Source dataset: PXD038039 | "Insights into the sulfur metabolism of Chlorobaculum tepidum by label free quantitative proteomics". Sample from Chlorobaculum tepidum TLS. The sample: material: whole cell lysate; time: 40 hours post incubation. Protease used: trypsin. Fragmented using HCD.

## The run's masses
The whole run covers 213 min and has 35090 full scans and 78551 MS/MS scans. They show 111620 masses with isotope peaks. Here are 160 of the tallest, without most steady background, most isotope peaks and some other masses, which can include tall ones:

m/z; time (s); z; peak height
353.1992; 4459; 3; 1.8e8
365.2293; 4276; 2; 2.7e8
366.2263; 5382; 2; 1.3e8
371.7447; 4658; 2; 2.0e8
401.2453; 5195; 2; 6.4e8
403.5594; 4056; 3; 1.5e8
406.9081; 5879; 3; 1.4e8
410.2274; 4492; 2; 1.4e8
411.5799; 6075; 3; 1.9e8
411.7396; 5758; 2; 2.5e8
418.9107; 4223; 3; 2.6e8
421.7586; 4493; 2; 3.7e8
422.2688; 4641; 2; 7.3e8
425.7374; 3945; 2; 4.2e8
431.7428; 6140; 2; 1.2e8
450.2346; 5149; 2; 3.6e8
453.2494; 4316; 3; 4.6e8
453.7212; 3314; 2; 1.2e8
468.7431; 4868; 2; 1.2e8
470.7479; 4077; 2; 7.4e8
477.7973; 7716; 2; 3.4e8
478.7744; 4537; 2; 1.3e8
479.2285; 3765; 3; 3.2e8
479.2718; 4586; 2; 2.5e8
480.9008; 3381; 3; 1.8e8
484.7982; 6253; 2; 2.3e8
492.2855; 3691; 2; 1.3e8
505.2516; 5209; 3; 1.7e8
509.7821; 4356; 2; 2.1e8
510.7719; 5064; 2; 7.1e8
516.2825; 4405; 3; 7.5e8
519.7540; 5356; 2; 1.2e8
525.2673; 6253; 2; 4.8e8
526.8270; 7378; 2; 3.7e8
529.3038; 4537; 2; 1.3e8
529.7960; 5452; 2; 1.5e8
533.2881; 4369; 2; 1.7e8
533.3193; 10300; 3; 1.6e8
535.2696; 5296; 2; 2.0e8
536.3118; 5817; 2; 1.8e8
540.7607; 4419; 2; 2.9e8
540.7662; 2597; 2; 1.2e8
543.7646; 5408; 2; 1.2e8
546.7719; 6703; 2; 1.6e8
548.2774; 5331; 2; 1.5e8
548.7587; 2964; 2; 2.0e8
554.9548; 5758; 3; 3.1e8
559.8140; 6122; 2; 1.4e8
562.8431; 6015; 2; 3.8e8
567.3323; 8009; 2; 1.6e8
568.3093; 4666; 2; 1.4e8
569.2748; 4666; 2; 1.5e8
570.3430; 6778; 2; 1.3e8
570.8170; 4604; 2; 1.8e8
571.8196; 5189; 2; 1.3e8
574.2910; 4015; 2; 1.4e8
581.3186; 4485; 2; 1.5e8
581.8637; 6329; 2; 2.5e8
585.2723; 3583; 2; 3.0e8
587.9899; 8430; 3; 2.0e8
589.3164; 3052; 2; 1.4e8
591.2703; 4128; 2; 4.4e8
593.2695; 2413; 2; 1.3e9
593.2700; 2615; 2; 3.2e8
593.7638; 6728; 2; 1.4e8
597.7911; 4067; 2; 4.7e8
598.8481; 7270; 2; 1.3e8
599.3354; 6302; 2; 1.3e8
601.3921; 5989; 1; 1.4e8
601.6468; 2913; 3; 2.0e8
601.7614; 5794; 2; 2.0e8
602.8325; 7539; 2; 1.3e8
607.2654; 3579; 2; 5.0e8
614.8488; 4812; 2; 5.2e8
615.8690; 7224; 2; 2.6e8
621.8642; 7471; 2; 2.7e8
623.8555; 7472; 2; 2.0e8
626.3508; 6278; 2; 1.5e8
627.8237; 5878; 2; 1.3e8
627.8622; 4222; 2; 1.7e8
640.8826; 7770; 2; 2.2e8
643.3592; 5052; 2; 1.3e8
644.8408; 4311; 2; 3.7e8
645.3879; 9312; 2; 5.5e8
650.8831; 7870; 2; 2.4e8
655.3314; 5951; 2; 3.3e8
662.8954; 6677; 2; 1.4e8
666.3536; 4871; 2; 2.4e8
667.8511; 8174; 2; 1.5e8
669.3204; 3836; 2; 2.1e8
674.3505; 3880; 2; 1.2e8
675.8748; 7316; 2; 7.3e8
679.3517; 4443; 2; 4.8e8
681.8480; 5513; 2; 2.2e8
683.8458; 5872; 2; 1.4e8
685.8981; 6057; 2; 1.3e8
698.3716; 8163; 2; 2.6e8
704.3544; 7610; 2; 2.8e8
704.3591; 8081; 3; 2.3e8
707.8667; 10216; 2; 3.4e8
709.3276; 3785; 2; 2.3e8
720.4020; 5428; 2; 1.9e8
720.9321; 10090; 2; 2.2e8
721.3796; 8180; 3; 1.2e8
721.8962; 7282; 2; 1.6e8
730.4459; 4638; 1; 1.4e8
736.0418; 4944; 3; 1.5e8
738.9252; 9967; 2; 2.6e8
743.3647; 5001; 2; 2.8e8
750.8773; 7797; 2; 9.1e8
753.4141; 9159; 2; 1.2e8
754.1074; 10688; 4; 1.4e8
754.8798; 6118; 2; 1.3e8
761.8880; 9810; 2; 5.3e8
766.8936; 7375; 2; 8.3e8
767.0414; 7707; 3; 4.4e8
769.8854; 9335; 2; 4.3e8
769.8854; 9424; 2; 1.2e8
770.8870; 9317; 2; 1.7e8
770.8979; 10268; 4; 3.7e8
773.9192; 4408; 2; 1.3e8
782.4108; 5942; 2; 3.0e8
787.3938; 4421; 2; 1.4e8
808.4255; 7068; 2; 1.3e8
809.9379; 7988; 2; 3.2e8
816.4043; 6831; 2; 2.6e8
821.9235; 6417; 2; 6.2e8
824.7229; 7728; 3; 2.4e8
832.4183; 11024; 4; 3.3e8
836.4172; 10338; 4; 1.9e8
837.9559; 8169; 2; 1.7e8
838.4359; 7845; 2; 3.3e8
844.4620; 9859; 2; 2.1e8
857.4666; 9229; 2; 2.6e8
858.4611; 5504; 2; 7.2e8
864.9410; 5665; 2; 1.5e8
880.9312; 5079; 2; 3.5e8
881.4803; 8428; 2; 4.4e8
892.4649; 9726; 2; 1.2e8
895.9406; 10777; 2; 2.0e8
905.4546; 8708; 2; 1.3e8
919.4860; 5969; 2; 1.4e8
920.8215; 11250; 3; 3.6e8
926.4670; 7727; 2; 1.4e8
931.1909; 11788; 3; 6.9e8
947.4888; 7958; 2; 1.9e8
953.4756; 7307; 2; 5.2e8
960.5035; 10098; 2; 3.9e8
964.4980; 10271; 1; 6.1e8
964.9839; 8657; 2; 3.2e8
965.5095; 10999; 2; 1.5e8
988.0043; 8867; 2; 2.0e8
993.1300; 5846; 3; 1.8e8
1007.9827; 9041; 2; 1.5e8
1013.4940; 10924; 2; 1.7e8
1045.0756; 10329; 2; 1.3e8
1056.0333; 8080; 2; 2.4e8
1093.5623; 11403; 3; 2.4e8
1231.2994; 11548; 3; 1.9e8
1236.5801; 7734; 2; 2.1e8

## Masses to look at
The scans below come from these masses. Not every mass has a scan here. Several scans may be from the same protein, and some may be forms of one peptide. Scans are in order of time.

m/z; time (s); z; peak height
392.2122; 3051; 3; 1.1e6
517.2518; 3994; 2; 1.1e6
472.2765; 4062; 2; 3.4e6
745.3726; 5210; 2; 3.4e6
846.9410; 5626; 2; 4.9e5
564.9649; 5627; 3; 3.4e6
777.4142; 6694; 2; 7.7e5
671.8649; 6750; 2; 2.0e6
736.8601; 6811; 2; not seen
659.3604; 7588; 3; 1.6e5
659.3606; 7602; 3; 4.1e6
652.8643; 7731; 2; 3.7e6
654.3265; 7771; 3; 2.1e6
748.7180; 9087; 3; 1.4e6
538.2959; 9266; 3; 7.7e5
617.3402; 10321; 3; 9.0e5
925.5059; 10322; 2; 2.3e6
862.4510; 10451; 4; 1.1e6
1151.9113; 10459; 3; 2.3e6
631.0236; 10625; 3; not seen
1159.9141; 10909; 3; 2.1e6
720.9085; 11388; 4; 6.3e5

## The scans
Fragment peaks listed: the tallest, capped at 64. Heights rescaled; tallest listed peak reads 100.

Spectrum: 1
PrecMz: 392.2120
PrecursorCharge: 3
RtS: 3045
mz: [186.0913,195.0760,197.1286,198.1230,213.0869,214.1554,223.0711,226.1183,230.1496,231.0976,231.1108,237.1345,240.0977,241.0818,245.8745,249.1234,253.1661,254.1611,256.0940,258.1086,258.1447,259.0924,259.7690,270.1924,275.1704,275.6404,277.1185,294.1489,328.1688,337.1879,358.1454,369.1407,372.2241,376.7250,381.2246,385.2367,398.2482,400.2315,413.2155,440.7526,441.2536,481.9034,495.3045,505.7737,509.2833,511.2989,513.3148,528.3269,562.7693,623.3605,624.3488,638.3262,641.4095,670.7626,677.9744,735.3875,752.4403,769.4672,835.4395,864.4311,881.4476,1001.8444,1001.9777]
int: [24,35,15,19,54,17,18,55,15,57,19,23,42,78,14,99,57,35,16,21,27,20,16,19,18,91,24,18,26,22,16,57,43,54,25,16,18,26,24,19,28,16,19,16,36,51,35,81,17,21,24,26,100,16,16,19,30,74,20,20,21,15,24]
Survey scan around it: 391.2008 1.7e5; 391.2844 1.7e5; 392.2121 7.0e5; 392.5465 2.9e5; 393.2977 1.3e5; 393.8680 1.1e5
Match: FEEQIRPQK
Reliability: high, 99%
Fragment assignments:
a2	249.1234
y2-NH3	258.1447
y2	275.1704
b2	277.1185
y3	372.2241
y6-NH3++	376.7250
y6++	385.2367
int QIR	398.2482
y7-H2O++	440.7526
int QIRP	495.3045
y4-NH3	511.2989
y4	528.3269
y5	641.4095
y6-NH3	752.4403
y6	769.4672

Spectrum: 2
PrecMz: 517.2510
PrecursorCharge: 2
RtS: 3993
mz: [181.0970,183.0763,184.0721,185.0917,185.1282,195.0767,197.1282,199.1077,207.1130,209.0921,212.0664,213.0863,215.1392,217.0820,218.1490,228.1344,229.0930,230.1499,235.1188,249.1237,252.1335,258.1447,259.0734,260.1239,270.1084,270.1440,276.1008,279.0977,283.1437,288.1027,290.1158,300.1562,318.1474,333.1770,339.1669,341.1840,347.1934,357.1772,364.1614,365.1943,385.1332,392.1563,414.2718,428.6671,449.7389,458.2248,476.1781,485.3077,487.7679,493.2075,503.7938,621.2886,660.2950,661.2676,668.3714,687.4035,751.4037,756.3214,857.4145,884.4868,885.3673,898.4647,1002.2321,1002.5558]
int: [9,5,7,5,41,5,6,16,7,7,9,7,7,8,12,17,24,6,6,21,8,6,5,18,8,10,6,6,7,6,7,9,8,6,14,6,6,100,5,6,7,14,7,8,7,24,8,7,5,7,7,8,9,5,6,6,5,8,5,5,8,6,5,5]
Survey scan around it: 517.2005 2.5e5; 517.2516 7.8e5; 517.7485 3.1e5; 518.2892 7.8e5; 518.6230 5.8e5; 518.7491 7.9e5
Match: ALNNYTPT(-18.01)AS
Reliability: low, 55%
Competing matches: ALNNYTPTAS(-18.01) - very low, 30%; none of these - very low, 15%
Too few site-determining ions to place the modification firmly.
Fragment assignments, assuming the first:
b2	185.1282
int PT(-18.01)A	252.1335
y3	260.1239
y4-H2O	339.1669
y4	357.1772
int NNY	392.1563
y5	458.2248
int NNYT	493.2075
y6	621.2886
b6-NH3	660.2950
b8	857.4145

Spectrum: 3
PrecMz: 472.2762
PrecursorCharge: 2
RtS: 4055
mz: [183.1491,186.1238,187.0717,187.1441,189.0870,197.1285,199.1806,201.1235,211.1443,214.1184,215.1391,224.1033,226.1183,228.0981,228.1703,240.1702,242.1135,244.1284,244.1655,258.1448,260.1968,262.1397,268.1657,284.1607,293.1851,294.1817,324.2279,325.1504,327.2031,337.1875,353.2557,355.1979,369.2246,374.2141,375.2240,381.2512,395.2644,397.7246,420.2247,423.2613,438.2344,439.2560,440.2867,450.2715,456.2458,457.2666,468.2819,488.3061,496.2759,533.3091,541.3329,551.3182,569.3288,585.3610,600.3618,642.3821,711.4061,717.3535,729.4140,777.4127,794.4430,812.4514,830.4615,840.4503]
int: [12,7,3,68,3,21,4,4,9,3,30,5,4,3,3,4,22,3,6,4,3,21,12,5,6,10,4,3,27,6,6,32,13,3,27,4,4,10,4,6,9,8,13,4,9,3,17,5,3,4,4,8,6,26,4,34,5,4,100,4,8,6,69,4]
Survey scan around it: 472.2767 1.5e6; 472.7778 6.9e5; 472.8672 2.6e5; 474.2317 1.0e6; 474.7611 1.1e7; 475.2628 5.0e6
Match: ITSGPLIDK
Reliability: high, 99%
Fragment assignments:
int PL-CO	183.1491
a2	187.1441
int TS	189.0870
b2-H2O	197.1285
int PL	211.1443
b2	215.1391
int SGP-H2O	224.1033
int SGP	242.1135
y2-H2O	244.1284
y2	262.1397
int GPL	268.1657
b3-H2O	284.1607
y5++	293.1851
int PLI	324.2279
int SGPL	355.1979
y3	375.2240
int GPLI	381.2512
b5-H2O	438.2344
int PLID	439.2560
b5	456.2458
y4	488.3061
a6	541.3329
b6-H2O	551.3182
b6	569.3288
y5	585.3610
y6	642.3821
y7-H2O	711.4061
y7	729.4140
y8-H2O	812.4514
y8	830.4615

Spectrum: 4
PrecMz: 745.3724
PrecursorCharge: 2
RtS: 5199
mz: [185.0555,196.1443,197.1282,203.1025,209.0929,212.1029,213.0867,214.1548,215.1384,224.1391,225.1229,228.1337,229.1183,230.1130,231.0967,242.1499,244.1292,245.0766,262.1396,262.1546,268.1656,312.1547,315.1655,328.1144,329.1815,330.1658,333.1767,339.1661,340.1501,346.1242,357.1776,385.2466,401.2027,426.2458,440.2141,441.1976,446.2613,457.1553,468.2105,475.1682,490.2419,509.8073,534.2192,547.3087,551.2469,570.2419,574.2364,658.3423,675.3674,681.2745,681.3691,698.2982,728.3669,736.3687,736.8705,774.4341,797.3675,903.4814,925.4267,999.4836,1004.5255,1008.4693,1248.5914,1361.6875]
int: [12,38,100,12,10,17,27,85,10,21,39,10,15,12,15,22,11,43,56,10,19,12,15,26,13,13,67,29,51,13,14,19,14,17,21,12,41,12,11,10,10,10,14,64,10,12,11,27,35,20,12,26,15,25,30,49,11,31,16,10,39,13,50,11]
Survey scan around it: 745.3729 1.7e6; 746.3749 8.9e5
Match: QLDETEVQTLADK
Reliability: high, 99%
Fragment assignments:
int TL-H2O	197.1282
int ET-CO	203.1025
int QT-H2O	212.1029
int ET-H2O	213.0867
a2	214.1548
int TL	215.1384
b2-H2O	224.1391
b2-NH3	225.1229
int VQ	228.1337
int LD	229.1183
int QT	230.1130
int ET	231.0967
b2	242.1499
y2-H2O	244.1292
int DE	245.0766
y2	262.1396
int TEV-H2O	312.1547
y3-H2O	315.1655
int DET-H2O	328.1144
a3	329.1815
int TEV	330.1658
y3	333.1767
b3-H2O	339.1661
b3-NH3	340.1501
int DET	346.1242
b3	357.1776
int TLAD	401.2027
y4	446.2613
b4-H2O	468.2105
int DETE	475.1682
y5	547.3087
b5-NH3	570.2419
y6-NH3	658.3423
y6	675.3674
b6-H2O	698.2982
precursor-H2O++	736.3687
precursor-H2O++ M+1	736.8705
y7	774.4341
b7-H2O	797.3675
y8	903.4814
b8-H2O	925.4267
y9	1004.5255
y11	1248.5914
y12	1361.6875

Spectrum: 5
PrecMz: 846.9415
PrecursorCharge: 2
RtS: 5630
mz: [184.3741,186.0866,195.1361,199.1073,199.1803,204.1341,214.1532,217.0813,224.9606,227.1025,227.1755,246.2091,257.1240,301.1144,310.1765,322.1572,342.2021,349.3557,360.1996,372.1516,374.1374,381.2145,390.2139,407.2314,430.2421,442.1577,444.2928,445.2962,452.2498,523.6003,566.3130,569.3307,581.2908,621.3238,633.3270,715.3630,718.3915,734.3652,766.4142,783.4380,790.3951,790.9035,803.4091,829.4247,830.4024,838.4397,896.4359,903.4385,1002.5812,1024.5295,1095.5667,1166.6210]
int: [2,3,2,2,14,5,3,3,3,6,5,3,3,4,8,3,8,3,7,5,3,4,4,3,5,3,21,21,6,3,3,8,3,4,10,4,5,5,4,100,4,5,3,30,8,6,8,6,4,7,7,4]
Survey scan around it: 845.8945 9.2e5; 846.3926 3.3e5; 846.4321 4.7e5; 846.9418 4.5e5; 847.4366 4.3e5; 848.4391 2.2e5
Match: LIDANAAKSEVEAAYK
Reliability: high, 99%
Fragment assignments:
a2	199.1803
b2	227.1755
int ANA	257.1240
int DAN	301.1144
y2	310.1765
b3	342.2021
int DANA	372.1516
y3	381.2145
y4	452.2498
y5	581.2908
b12++	621.3238
y15++	790.3951
y15++ M+1	790.9035
y8	896.4359
y9	1024.5295
y10	1095.5667

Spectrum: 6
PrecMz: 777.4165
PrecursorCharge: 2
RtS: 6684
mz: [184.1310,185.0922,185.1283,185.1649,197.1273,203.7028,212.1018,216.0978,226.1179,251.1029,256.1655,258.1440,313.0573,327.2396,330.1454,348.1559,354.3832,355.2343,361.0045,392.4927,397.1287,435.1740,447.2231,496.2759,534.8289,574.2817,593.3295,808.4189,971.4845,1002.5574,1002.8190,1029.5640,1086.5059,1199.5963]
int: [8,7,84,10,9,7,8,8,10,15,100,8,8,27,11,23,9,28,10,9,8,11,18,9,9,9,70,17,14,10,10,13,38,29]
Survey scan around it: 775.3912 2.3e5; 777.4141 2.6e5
Match: ALAVIDYSQPSYVK
Reliability: high, 99%
Fragment assignments:
int PS	185.0922
b2	185.1283
int SQ	216.0978
int QP	226.1179
int YS	251.1029
b3	256.1655
a4	327.2396
int PSY-H2O	330.1454
int PSY	348.1559
b4	355.2343
int PSYV	447.2231
y4	496.2759
y5	593.3295
y7	808.4189
y8	971.4845
y9	1086.5059
y10	1199.5963

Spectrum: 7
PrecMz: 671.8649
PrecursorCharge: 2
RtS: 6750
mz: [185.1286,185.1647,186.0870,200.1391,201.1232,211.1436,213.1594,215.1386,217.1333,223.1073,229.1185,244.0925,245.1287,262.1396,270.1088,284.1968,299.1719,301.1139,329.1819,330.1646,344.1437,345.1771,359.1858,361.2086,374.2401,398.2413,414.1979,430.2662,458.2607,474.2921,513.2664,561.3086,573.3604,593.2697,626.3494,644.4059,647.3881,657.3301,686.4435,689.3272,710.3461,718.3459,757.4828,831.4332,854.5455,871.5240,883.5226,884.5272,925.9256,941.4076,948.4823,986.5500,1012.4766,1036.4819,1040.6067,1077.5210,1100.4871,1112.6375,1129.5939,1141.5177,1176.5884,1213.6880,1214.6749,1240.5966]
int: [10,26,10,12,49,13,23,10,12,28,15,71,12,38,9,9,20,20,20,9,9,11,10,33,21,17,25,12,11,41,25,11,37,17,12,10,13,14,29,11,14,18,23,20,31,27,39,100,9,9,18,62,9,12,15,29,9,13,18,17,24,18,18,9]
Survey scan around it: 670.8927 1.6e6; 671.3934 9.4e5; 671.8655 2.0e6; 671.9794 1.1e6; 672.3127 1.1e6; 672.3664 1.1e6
Match: GADIDNAIVIVDK
Reliability: high, 99%
Fragment assignments:
b3	244.0925
y2	262.1396
int AIV	284.1968
int NAI	299.1719
int DNA	301.1139
int DID	344.1437
y3	361.2086
int NAIV	398.2413
int IDNA	414.1979
y4	474.2921
y5	573.3604
y6	686.4435
y7	757.4828
y8	871.5240
y9	986.5500

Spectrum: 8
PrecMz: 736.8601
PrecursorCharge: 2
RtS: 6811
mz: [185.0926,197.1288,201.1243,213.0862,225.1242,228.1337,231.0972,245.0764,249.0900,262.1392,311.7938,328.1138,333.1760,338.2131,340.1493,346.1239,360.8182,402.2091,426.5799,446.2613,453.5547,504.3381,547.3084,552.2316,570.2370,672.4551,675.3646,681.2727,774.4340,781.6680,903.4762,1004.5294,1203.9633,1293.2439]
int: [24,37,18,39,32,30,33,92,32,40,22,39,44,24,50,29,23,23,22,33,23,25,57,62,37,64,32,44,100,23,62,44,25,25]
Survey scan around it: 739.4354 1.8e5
Compared with scan 4, the neutral mass is about 17.02 Da lighter. Shared peaks include scan 4's y2, y3, y4, y5, y6, y7, y8 and y9. Shifted by that mass: that scan's b2 to 225.1242, b3 to 340.1493.
Match: (-17.03)-QLDETEVQTLADK
Reliability: high, 99%
Fragment assignments:
a2	197.1288
int ET-H2O	213.0862
b2	225.1242
int VQ	228.1337
int ET	231.0972
int DE	245.0764
y2	262.1392
int DET-H2O	328.1138
y3	333.1760
b3	340.1493
int DET	346.1239
y4	446.2613
y5	547.3084
b5-H2O	552.2316
b5	570.2370
y6	675.3646
b6-H2O	681.2727
y7	774.4340
y8	903.4762
y9	1004.5294

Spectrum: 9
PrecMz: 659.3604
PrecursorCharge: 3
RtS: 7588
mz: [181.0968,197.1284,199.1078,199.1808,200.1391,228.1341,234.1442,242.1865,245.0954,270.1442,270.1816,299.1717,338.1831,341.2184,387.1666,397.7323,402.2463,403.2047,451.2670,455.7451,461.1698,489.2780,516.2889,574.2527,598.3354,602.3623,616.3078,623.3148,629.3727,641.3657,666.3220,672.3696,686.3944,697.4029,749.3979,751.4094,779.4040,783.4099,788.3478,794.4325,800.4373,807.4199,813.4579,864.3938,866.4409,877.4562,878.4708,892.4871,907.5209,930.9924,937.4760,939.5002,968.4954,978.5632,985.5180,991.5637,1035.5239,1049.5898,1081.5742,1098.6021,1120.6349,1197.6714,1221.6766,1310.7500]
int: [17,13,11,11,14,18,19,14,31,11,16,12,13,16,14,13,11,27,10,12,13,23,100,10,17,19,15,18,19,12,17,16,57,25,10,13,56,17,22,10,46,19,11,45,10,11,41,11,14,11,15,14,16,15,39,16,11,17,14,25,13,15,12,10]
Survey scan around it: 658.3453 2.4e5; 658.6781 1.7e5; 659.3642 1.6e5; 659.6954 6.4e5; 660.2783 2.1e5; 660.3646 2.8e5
Match: VGVDASHLVLGQNGILNNR
Reliability: high, 99%
Fragment assignments:
int LN-CO	200.1391
int LN	228.1341
int VLG	270.1816
int LGQ	299.1717
int ILN	341.2184
y3	403.2047
y4	516.2889
y5	629.3727
b7	666.3220
y6	686.3944
a8	751.4094
b8	779.4040
y7-NH3	783.4099
y15-H2O++	794.4325
y7	800.4373
b9	878.4708
y9-NH3	968.4954
y9	985.5180
b10	991.5637
y10-NH3	1081.5742
y10	1098.6021
y11	1197.6714
y12	1310.7500
Likely also present: VTHLFVPM(+15.99)ASGAM(+15.99)ISGIGR (3+, m/z 659.34): b3 338.1831, y4 402.2463, b4 451.2670, y5 489.2780, b5 598.3354, y6 602.3623, b6 697.4029, y7 749.3979, y9 877.4562, y11 1035.5239

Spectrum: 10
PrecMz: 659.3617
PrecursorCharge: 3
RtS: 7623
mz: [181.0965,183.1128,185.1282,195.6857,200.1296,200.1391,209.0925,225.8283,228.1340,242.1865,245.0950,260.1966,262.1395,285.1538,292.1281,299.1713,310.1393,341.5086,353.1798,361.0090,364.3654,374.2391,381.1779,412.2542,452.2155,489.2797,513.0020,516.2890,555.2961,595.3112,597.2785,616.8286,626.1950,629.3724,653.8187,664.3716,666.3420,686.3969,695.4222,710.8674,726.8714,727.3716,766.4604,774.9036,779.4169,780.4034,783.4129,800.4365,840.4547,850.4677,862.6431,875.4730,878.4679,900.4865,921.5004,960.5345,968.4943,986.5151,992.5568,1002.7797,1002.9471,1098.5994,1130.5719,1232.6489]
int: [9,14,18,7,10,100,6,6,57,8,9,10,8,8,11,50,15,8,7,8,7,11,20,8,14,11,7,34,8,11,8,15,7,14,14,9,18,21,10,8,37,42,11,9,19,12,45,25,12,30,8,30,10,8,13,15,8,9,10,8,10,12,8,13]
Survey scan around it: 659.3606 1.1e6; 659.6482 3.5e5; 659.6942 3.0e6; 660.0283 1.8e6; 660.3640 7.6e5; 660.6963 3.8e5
The same precursor as scan 9. Shared peaks include that scan's b9, y4, y5, y6, y7 and y10.
Match: VGVDASHLVLGQNGILNNR
Reliability: fairly high, 90%
Fragment assignments:
b4-H2O	353.1798
y4	516.2890
y5	629.3724
y6	686.3969
y7-NH3	783.4129
y7	800.4365
b9	878.4679
y9-NH3	968.4943
y10	1098.5994
Likely also present: NIAILGYGSQGHAHALNLK (3+, m/z 659.69): b2 228.1340, y2 260.1966, b3 299.1713, y3 374.2391, b4 412.2542, y6 695.4222, y7 766.4604, y9 960.5345, y12 1232.6489

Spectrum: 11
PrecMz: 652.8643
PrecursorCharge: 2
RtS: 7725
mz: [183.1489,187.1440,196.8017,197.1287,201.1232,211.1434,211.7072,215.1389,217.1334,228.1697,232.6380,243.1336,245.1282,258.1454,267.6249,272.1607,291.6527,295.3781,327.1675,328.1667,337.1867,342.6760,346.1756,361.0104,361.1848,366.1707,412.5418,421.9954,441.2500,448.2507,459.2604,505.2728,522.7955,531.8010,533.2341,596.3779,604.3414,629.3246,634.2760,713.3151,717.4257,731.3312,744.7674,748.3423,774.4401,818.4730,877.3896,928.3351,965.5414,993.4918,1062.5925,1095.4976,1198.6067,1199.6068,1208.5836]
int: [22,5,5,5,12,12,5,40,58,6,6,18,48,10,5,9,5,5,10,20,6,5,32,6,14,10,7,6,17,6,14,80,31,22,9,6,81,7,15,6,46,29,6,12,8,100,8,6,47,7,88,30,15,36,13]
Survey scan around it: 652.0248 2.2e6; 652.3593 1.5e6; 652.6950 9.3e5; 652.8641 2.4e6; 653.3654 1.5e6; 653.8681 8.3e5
Match: LEPFTLVGATTR
Reliability: high, 99%
Fragment assignments:
a2	215.1389
int PF-CO	217.1334
b2	243.1336
int PF	245.1282
int PFT-H2O	328.1667
int PFT	346.1756
y4	448.2507
int PFTL	459.2604
y5	505.2728
y10-H2O++	522.7955
y10++	531.8010
y6	604.3414
y7	717.4257
y8	818.4730
y9	965.5414
y10	1062.5925
Likely also present: SGLSLAVKPGISLPTGDADR (3+, m/z 652.03): b3 258.1454, y3 361.1848, y5 533.2341, y6 634.2760, y7 731.3312, y12 1198.6067

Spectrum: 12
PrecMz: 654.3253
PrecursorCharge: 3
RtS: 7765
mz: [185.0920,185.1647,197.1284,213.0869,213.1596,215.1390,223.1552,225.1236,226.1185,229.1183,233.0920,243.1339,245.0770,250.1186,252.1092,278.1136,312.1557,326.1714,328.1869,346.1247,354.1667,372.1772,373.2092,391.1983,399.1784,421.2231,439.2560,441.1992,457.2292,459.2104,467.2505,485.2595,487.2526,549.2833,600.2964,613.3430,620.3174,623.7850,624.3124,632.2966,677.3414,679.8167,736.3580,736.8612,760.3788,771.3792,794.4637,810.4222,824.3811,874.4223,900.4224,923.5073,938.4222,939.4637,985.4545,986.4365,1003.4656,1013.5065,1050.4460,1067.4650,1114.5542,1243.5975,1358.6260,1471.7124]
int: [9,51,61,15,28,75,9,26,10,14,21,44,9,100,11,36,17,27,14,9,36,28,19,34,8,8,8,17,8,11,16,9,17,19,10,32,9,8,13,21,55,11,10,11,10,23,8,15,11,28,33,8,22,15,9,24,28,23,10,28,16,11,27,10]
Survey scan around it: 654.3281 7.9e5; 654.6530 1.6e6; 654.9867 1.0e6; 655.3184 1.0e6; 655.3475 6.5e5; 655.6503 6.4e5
Match: NYLVIDETIEFHNPEK
Reliability: high, 99%
Fragment assignments:
a2	250.1186
b2	278.1136
int VID	328.1869
int DET	346.1247
y3	373.2092
b3	391.1983
int FHN	399.1784
int VIDE	457.2292
int IDET	459.2104
y4	487.2526
y5	624.3124
y11++	679.8167
y12++	736.3580
y12++ M+1	736.8612
y6	771.3792
y7	900.4224
y8	1013.5065
y9	1114.5542
y10	1243.5975
y11	1358.6260
y12	1471.7124

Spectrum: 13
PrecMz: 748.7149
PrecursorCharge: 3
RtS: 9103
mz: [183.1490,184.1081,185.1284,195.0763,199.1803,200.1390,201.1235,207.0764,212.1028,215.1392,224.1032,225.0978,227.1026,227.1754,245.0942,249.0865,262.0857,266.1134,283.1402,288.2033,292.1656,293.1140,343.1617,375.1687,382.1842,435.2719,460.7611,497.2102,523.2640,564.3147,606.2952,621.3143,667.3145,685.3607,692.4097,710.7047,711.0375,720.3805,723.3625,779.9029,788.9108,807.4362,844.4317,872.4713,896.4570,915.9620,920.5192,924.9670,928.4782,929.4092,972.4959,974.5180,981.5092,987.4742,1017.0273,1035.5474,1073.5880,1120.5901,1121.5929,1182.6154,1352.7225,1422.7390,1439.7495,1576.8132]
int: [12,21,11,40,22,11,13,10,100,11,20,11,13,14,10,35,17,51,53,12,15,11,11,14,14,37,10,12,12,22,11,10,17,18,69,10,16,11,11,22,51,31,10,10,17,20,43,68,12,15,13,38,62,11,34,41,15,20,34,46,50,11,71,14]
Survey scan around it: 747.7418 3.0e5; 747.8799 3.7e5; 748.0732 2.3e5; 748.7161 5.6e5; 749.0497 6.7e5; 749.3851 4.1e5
Match: NPALGSQHSGLFDLDKEFLR
Reliability: high, 99%
Fragment assignments:
a2	184.1081
int AL	185.1284
b2-NH3	195.0763
b2	212.1028
int HS	225.0978
b3-NH3	266.1134
b3	283.1402
y2	288.2033
y3	435.2719
y7++	460.7611
y4	564.3147
y5	692.4097
y19+++	710.7047
y19+++ M+1	711.0375
y12++	720.3805
y13-H2O++	779.9029
y13++	788.9108
y6	807.4362
y14-NH3++	844.4317
y15++	896.4570
y16-H2O++	915.9620
y7	920.5192
y16++	924.9670
y17-H2O++	972.4959
y17++	981.5092
y18++	1017.0273
y8	1035.5474
y9	1182.6154
y11	1352.7225
y12-NH3	1422.7390
y12	1439.7495
y13	1576.8132

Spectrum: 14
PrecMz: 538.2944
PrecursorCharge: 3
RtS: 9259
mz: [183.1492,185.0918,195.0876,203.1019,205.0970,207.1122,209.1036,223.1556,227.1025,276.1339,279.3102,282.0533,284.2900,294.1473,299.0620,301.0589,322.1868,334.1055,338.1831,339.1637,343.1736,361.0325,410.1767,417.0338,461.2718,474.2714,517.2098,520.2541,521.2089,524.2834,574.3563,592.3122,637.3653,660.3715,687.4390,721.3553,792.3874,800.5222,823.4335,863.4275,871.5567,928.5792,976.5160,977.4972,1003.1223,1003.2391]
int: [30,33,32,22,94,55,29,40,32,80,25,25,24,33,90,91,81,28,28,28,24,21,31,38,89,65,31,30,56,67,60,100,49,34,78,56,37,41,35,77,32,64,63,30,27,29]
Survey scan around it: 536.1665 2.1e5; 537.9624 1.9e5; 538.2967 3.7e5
Match: TTLAHIIAAEMGGSIK
Reliability: high, 99%
Fragment assignments:
b2-H2O	185.0918
b2	203.1019
int LAH	322.1868
y5	461.2718
b5	524.2834
y6	592.3122
b6	637.3653
y7	721.3553
y8	792.3874
y9	863.4275
y10	976.5160

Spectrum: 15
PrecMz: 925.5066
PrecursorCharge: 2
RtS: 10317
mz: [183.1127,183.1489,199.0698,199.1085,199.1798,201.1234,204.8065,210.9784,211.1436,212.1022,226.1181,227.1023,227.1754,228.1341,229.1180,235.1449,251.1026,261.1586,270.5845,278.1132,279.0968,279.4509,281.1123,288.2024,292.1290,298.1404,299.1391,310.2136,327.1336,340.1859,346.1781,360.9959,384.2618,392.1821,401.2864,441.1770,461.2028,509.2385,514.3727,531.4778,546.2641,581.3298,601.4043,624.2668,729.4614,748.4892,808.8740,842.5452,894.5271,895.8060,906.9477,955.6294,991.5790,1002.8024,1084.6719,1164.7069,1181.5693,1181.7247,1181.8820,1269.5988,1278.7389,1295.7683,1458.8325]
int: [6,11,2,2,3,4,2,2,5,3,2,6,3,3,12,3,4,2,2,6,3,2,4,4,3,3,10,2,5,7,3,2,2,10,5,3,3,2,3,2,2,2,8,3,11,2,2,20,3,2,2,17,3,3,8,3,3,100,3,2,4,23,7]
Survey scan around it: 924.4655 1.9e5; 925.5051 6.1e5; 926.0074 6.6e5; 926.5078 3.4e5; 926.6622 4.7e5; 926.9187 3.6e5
Match: LDYYNPELLQSIIIR
Reliability: high, 99%
Fragment assignments:
int PE-CO	199.1085
int LL-CO	199.1798
a2	201.1234
int NP	212.1022
int PE	227.1023
int LL	227.1754
b2	229.1180
int DY-CO	251.1026
int YN	278.1132
int DY	279.0968
y2	288.2024
int YY-CO	299.1391
int YY	327.1336
int PEL	340.1859
y3-NH3	384.2618
b3	392.1821
y3	401.2864
int YYN	441.1770
y4	514.3727
int PELLQ	581.3298
y5	601.4043
y6	729.4614
y7	842.5452
y8	955.6294
y9	1084.6719
y10-NH3	1164.7069
y10	1181.7247
y11-NH3	1278.7389
y11	1295.7683
y12	1458.8325

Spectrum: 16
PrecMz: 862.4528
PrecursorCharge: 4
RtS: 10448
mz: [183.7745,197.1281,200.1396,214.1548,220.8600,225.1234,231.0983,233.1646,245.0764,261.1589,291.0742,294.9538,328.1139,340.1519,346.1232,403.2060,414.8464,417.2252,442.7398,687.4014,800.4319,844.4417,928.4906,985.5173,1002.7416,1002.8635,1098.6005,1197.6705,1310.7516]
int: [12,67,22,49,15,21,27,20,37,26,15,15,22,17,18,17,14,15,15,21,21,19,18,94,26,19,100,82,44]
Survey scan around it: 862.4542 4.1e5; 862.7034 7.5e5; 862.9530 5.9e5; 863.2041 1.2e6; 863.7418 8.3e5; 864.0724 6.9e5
Compared with scan 9, this peptide measures about 1470.72 Da heavier. The peaks in common include that scan's y3, y7, y9, y10, y11 and y12.
Match: QLDETEVQTLADKVGVDASHLVLGQNGILNNR
Reliability: low, 60%
Competing matches: none of these - low, 40%
Fragment assignments:
a2	214.1548
b2-NH3	225.1234
int ET	231.0983
int DE	245.0764
int DET-H2O	328.1139
b3-NH3	340.1519
int DET	346.1232
y3	403.2060
y7	800.4319
y8	928.4906
y9	985.5173
y10	1098.6005
y11	1197.6705
y12	1310.7516

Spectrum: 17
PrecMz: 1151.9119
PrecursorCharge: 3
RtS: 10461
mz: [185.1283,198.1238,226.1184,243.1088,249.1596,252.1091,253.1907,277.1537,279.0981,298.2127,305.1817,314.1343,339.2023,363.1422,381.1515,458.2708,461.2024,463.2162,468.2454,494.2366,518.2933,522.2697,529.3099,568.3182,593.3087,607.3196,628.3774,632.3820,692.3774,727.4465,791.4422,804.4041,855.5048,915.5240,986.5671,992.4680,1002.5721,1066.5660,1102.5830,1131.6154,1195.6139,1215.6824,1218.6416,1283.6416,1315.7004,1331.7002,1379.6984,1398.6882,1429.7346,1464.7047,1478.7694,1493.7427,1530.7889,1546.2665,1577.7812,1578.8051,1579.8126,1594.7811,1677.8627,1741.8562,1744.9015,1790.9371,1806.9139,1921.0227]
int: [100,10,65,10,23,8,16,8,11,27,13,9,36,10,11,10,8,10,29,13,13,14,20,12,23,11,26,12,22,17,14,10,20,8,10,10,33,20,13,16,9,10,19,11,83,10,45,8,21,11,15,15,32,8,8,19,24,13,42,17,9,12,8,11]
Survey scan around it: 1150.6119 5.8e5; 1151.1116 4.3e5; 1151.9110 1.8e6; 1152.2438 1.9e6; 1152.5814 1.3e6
Match: no peptide assigned

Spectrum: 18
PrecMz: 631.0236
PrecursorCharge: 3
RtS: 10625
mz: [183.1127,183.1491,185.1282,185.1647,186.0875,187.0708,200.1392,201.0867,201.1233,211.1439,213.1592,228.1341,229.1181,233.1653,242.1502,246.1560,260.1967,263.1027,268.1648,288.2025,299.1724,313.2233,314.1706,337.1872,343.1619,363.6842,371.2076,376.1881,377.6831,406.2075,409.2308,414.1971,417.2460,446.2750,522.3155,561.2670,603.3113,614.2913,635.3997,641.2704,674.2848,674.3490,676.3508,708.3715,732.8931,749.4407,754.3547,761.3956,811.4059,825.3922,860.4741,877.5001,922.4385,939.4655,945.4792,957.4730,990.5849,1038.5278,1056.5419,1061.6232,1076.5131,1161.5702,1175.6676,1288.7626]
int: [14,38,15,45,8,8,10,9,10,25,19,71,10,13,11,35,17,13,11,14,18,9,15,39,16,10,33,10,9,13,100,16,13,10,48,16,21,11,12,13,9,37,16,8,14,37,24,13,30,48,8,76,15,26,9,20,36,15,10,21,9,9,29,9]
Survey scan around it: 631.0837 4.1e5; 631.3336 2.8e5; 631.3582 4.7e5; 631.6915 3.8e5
Match: AGVIFDINAIQNILPHR
Reliability: high, 99%
Fragment assignments:
a3	200.1392
b3	228.1341
int INA	299.1724
int DIN	343.1619
int IFD	376.1881
y3	409.2308
int DINA	414.1971
y4	522.3155
b6	603.3113
y5	635.3997
y6	749.4407
y7-NH3	860.4741
y7	877.5001
y8	990.5849
y9	1061.6232
y10	1175.6676

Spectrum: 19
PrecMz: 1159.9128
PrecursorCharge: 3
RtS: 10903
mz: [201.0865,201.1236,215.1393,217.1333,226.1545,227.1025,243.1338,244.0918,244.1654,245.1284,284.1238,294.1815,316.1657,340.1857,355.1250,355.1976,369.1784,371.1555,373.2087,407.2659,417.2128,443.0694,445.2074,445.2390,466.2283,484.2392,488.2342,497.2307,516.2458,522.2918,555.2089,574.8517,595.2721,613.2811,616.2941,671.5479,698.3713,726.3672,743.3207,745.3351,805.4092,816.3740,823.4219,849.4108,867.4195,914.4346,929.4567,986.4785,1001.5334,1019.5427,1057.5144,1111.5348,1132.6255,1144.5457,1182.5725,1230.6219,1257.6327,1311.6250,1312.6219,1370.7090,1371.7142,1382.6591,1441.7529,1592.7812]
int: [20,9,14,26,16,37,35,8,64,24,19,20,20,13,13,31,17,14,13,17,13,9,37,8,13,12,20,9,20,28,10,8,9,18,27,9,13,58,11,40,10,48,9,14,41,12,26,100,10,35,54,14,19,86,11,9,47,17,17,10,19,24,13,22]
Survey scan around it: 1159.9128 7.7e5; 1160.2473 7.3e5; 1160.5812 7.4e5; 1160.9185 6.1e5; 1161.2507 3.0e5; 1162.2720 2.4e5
Match: IELSGPEPPVLDGSSNPFAEALLSAGIAEQDEPK
Reliability: high, 99%
Fragment assignments:
int AE	201.0865
int LS	201.1236
a2	215.1393
int PF-CO	217.1333
y2-H2O	226.1545
int PE	227.1025
b2	243.1338
int QD	244.0918
y2	244.1654
int PF	245.1284
int GPE	284.1238
int PPV	294.1815
int PFA	316.1657
y3-H2O	355.1976
int SGPE	371.1555
y3	373.2087
int PPVL	407.2659
int PFAE	445.2074
y4	488.2342
int PFAEA	516.2458
int PPVLD	522.2918
y5	616.2941
a7	698.3713
b7	726.3672
y6	745.3351
b8-H2O	805.4092
y7	816.3740
b8	823.4219
y8	929.4567
y9	986.4785
b10-H2O	1001.5334
b10	1019.5427
y10	1057.5144
b11	1132.6255
y11	1144.5457
y12	1257.6327
y13	1370.7090
y14	1441.7529
b16	1592.7812

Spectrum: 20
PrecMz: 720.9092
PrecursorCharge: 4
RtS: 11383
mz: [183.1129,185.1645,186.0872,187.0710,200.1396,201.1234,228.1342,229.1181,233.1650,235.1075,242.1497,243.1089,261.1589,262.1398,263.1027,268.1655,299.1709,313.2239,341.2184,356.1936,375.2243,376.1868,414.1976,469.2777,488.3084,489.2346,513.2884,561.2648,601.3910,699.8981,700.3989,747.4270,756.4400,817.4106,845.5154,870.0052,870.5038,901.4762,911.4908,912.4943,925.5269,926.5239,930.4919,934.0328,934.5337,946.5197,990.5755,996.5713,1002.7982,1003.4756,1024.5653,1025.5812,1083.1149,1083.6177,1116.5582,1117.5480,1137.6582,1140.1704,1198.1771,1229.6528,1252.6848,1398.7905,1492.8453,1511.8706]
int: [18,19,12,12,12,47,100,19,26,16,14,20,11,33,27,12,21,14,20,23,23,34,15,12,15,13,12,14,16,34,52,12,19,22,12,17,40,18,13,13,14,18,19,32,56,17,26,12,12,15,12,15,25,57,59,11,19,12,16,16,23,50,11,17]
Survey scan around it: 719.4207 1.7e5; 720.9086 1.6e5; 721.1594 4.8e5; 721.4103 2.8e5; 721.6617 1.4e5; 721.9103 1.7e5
Against scan 18, the neutral mass is about 989.56 Da heavier. Shared peaks include scan 18's b3. Shifted by that mass: scan 18's y3 to 1398.7905 (y11 here), y4 to 1511.8706 (y12 here).
Match: AGVIFDINAIQNILPHRYPFLLIDK
Reliability: high, 99%
Fragment assignments:
a3	200.1396
b3	228.1342
y2	262.1398
int INA	299.1709
a4	313.2239
b4	341.2184
int IQN	356.1936
y3	375.2243
int IFD	376.1868
int DINA	414.1976
int IQNI	469.2777
y4	488.3084
y5	601.3910
y11++	699.8981
y11++ M+1	700.3989
y12++	756.4400
y7	845.5154
y14++	870.0052
b9	901.4762
y15-NH3++	925.5269
y15++	934.0328
y15++ M+1	934.5337
y16++	990.5755
y18++	1083.1149
y18++ M+1	1083.6177
y11	1398.7905
y12	1511.8706

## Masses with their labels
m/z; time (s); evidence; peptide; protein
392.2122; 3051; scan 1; FEEQIRPQK; ruvB
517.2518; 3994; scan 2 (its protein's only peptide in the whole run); ALNNYTPT(-18.01)AS (site uncertain); rpsT (rests on one peptide)
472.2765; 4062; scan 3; ITSGPLIDK; ruvB
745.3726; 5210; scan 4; QLDETEVQTLADK; lpxC/fabZ
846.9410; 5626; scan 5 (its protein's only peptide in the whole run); LIDANAAKSEVEAAYK; rpsT (rests on one peptide)
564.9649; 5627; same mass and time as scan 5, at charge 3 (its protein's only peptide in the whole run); LIDANAAKSEVEAAYK; rpsT (rests on one peptide)
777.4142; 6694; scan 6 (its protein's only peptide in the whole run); ALAVIDYSQPSYVK; Murein L,D-transpeptidase catalytic domain family protein (Q8KFH4) (rests on one peptide)
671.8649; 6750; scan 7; GADIDNAIVIVDK; lpxC/fabZ
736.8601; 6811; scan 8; (-17.03)-QLDETEVQTLADK; lpxC/fabZ
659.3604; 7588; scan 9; VGVDASHLVLGQNGILNNR; lpxC/fabZ
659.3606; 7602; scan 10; VGVDASHLVLGQNGILNNR; lpxC/fabZ
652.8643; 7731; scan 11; LEPFTLVGATTR; ruvB
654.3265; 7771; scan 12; NYLVIDETIEFHNPEK; lpxC/fabZ
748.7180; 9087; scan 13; NPALGSQHSGLFDLDKEFLR; lpxC/fabZ
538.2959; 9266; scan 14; TTLAHIIAAEMGGSIK; ruvB
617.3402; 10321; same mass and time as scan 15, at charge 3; LDYYNPELLQSIIIR; ruvB
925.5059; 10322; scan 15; LDYYNPELLQSIIIR; ruvB
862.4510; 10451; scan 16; QLDETEVQTLADKVGVDASHLVLGQNGILNNR (uncertain); lpxC/fabZ, if the peptide is right
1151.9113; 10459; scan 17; unknown; -
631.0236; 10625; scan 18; AGVIFDINAIQNILPHR; lpxC/fabZ
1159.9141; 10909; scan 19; IELSGPEPPVLDGSSNPFAEALLSAGIAEQDEPK; lpxC/fabZ
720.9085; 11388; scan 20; AGVIFDINAIQNILPHRYPFLLIDK; lpxC/fabZ

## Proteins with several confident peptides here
- Scans 1, 3, 11, 14 and 15: 5 peptides of Holliday junction branch migration complex subunit RuvB (ruvB, Q8KC00). These scans cover residues 17-25, 67-91, 150-161 and 179-193 of its 344 residues.
- Scans 2 and 5: 2 peptides of Small ribosomal subunit protein bS20 (rpsT, Q8KFR1). These scans cover residues 38-53 and 83-92 of its 92 residues.
- Scans 4, 7, 8, 9, 10, 12, 13, 18, 19 and 20: 8 peptides of Bifunctional enzyme LpxC/FabZ (lpxC/fabZ, Q8KBX0). These scans cover residues 94-143, 165-184, 209-253 and 320-344 of its 467 residues. Scan 16 may belong here too.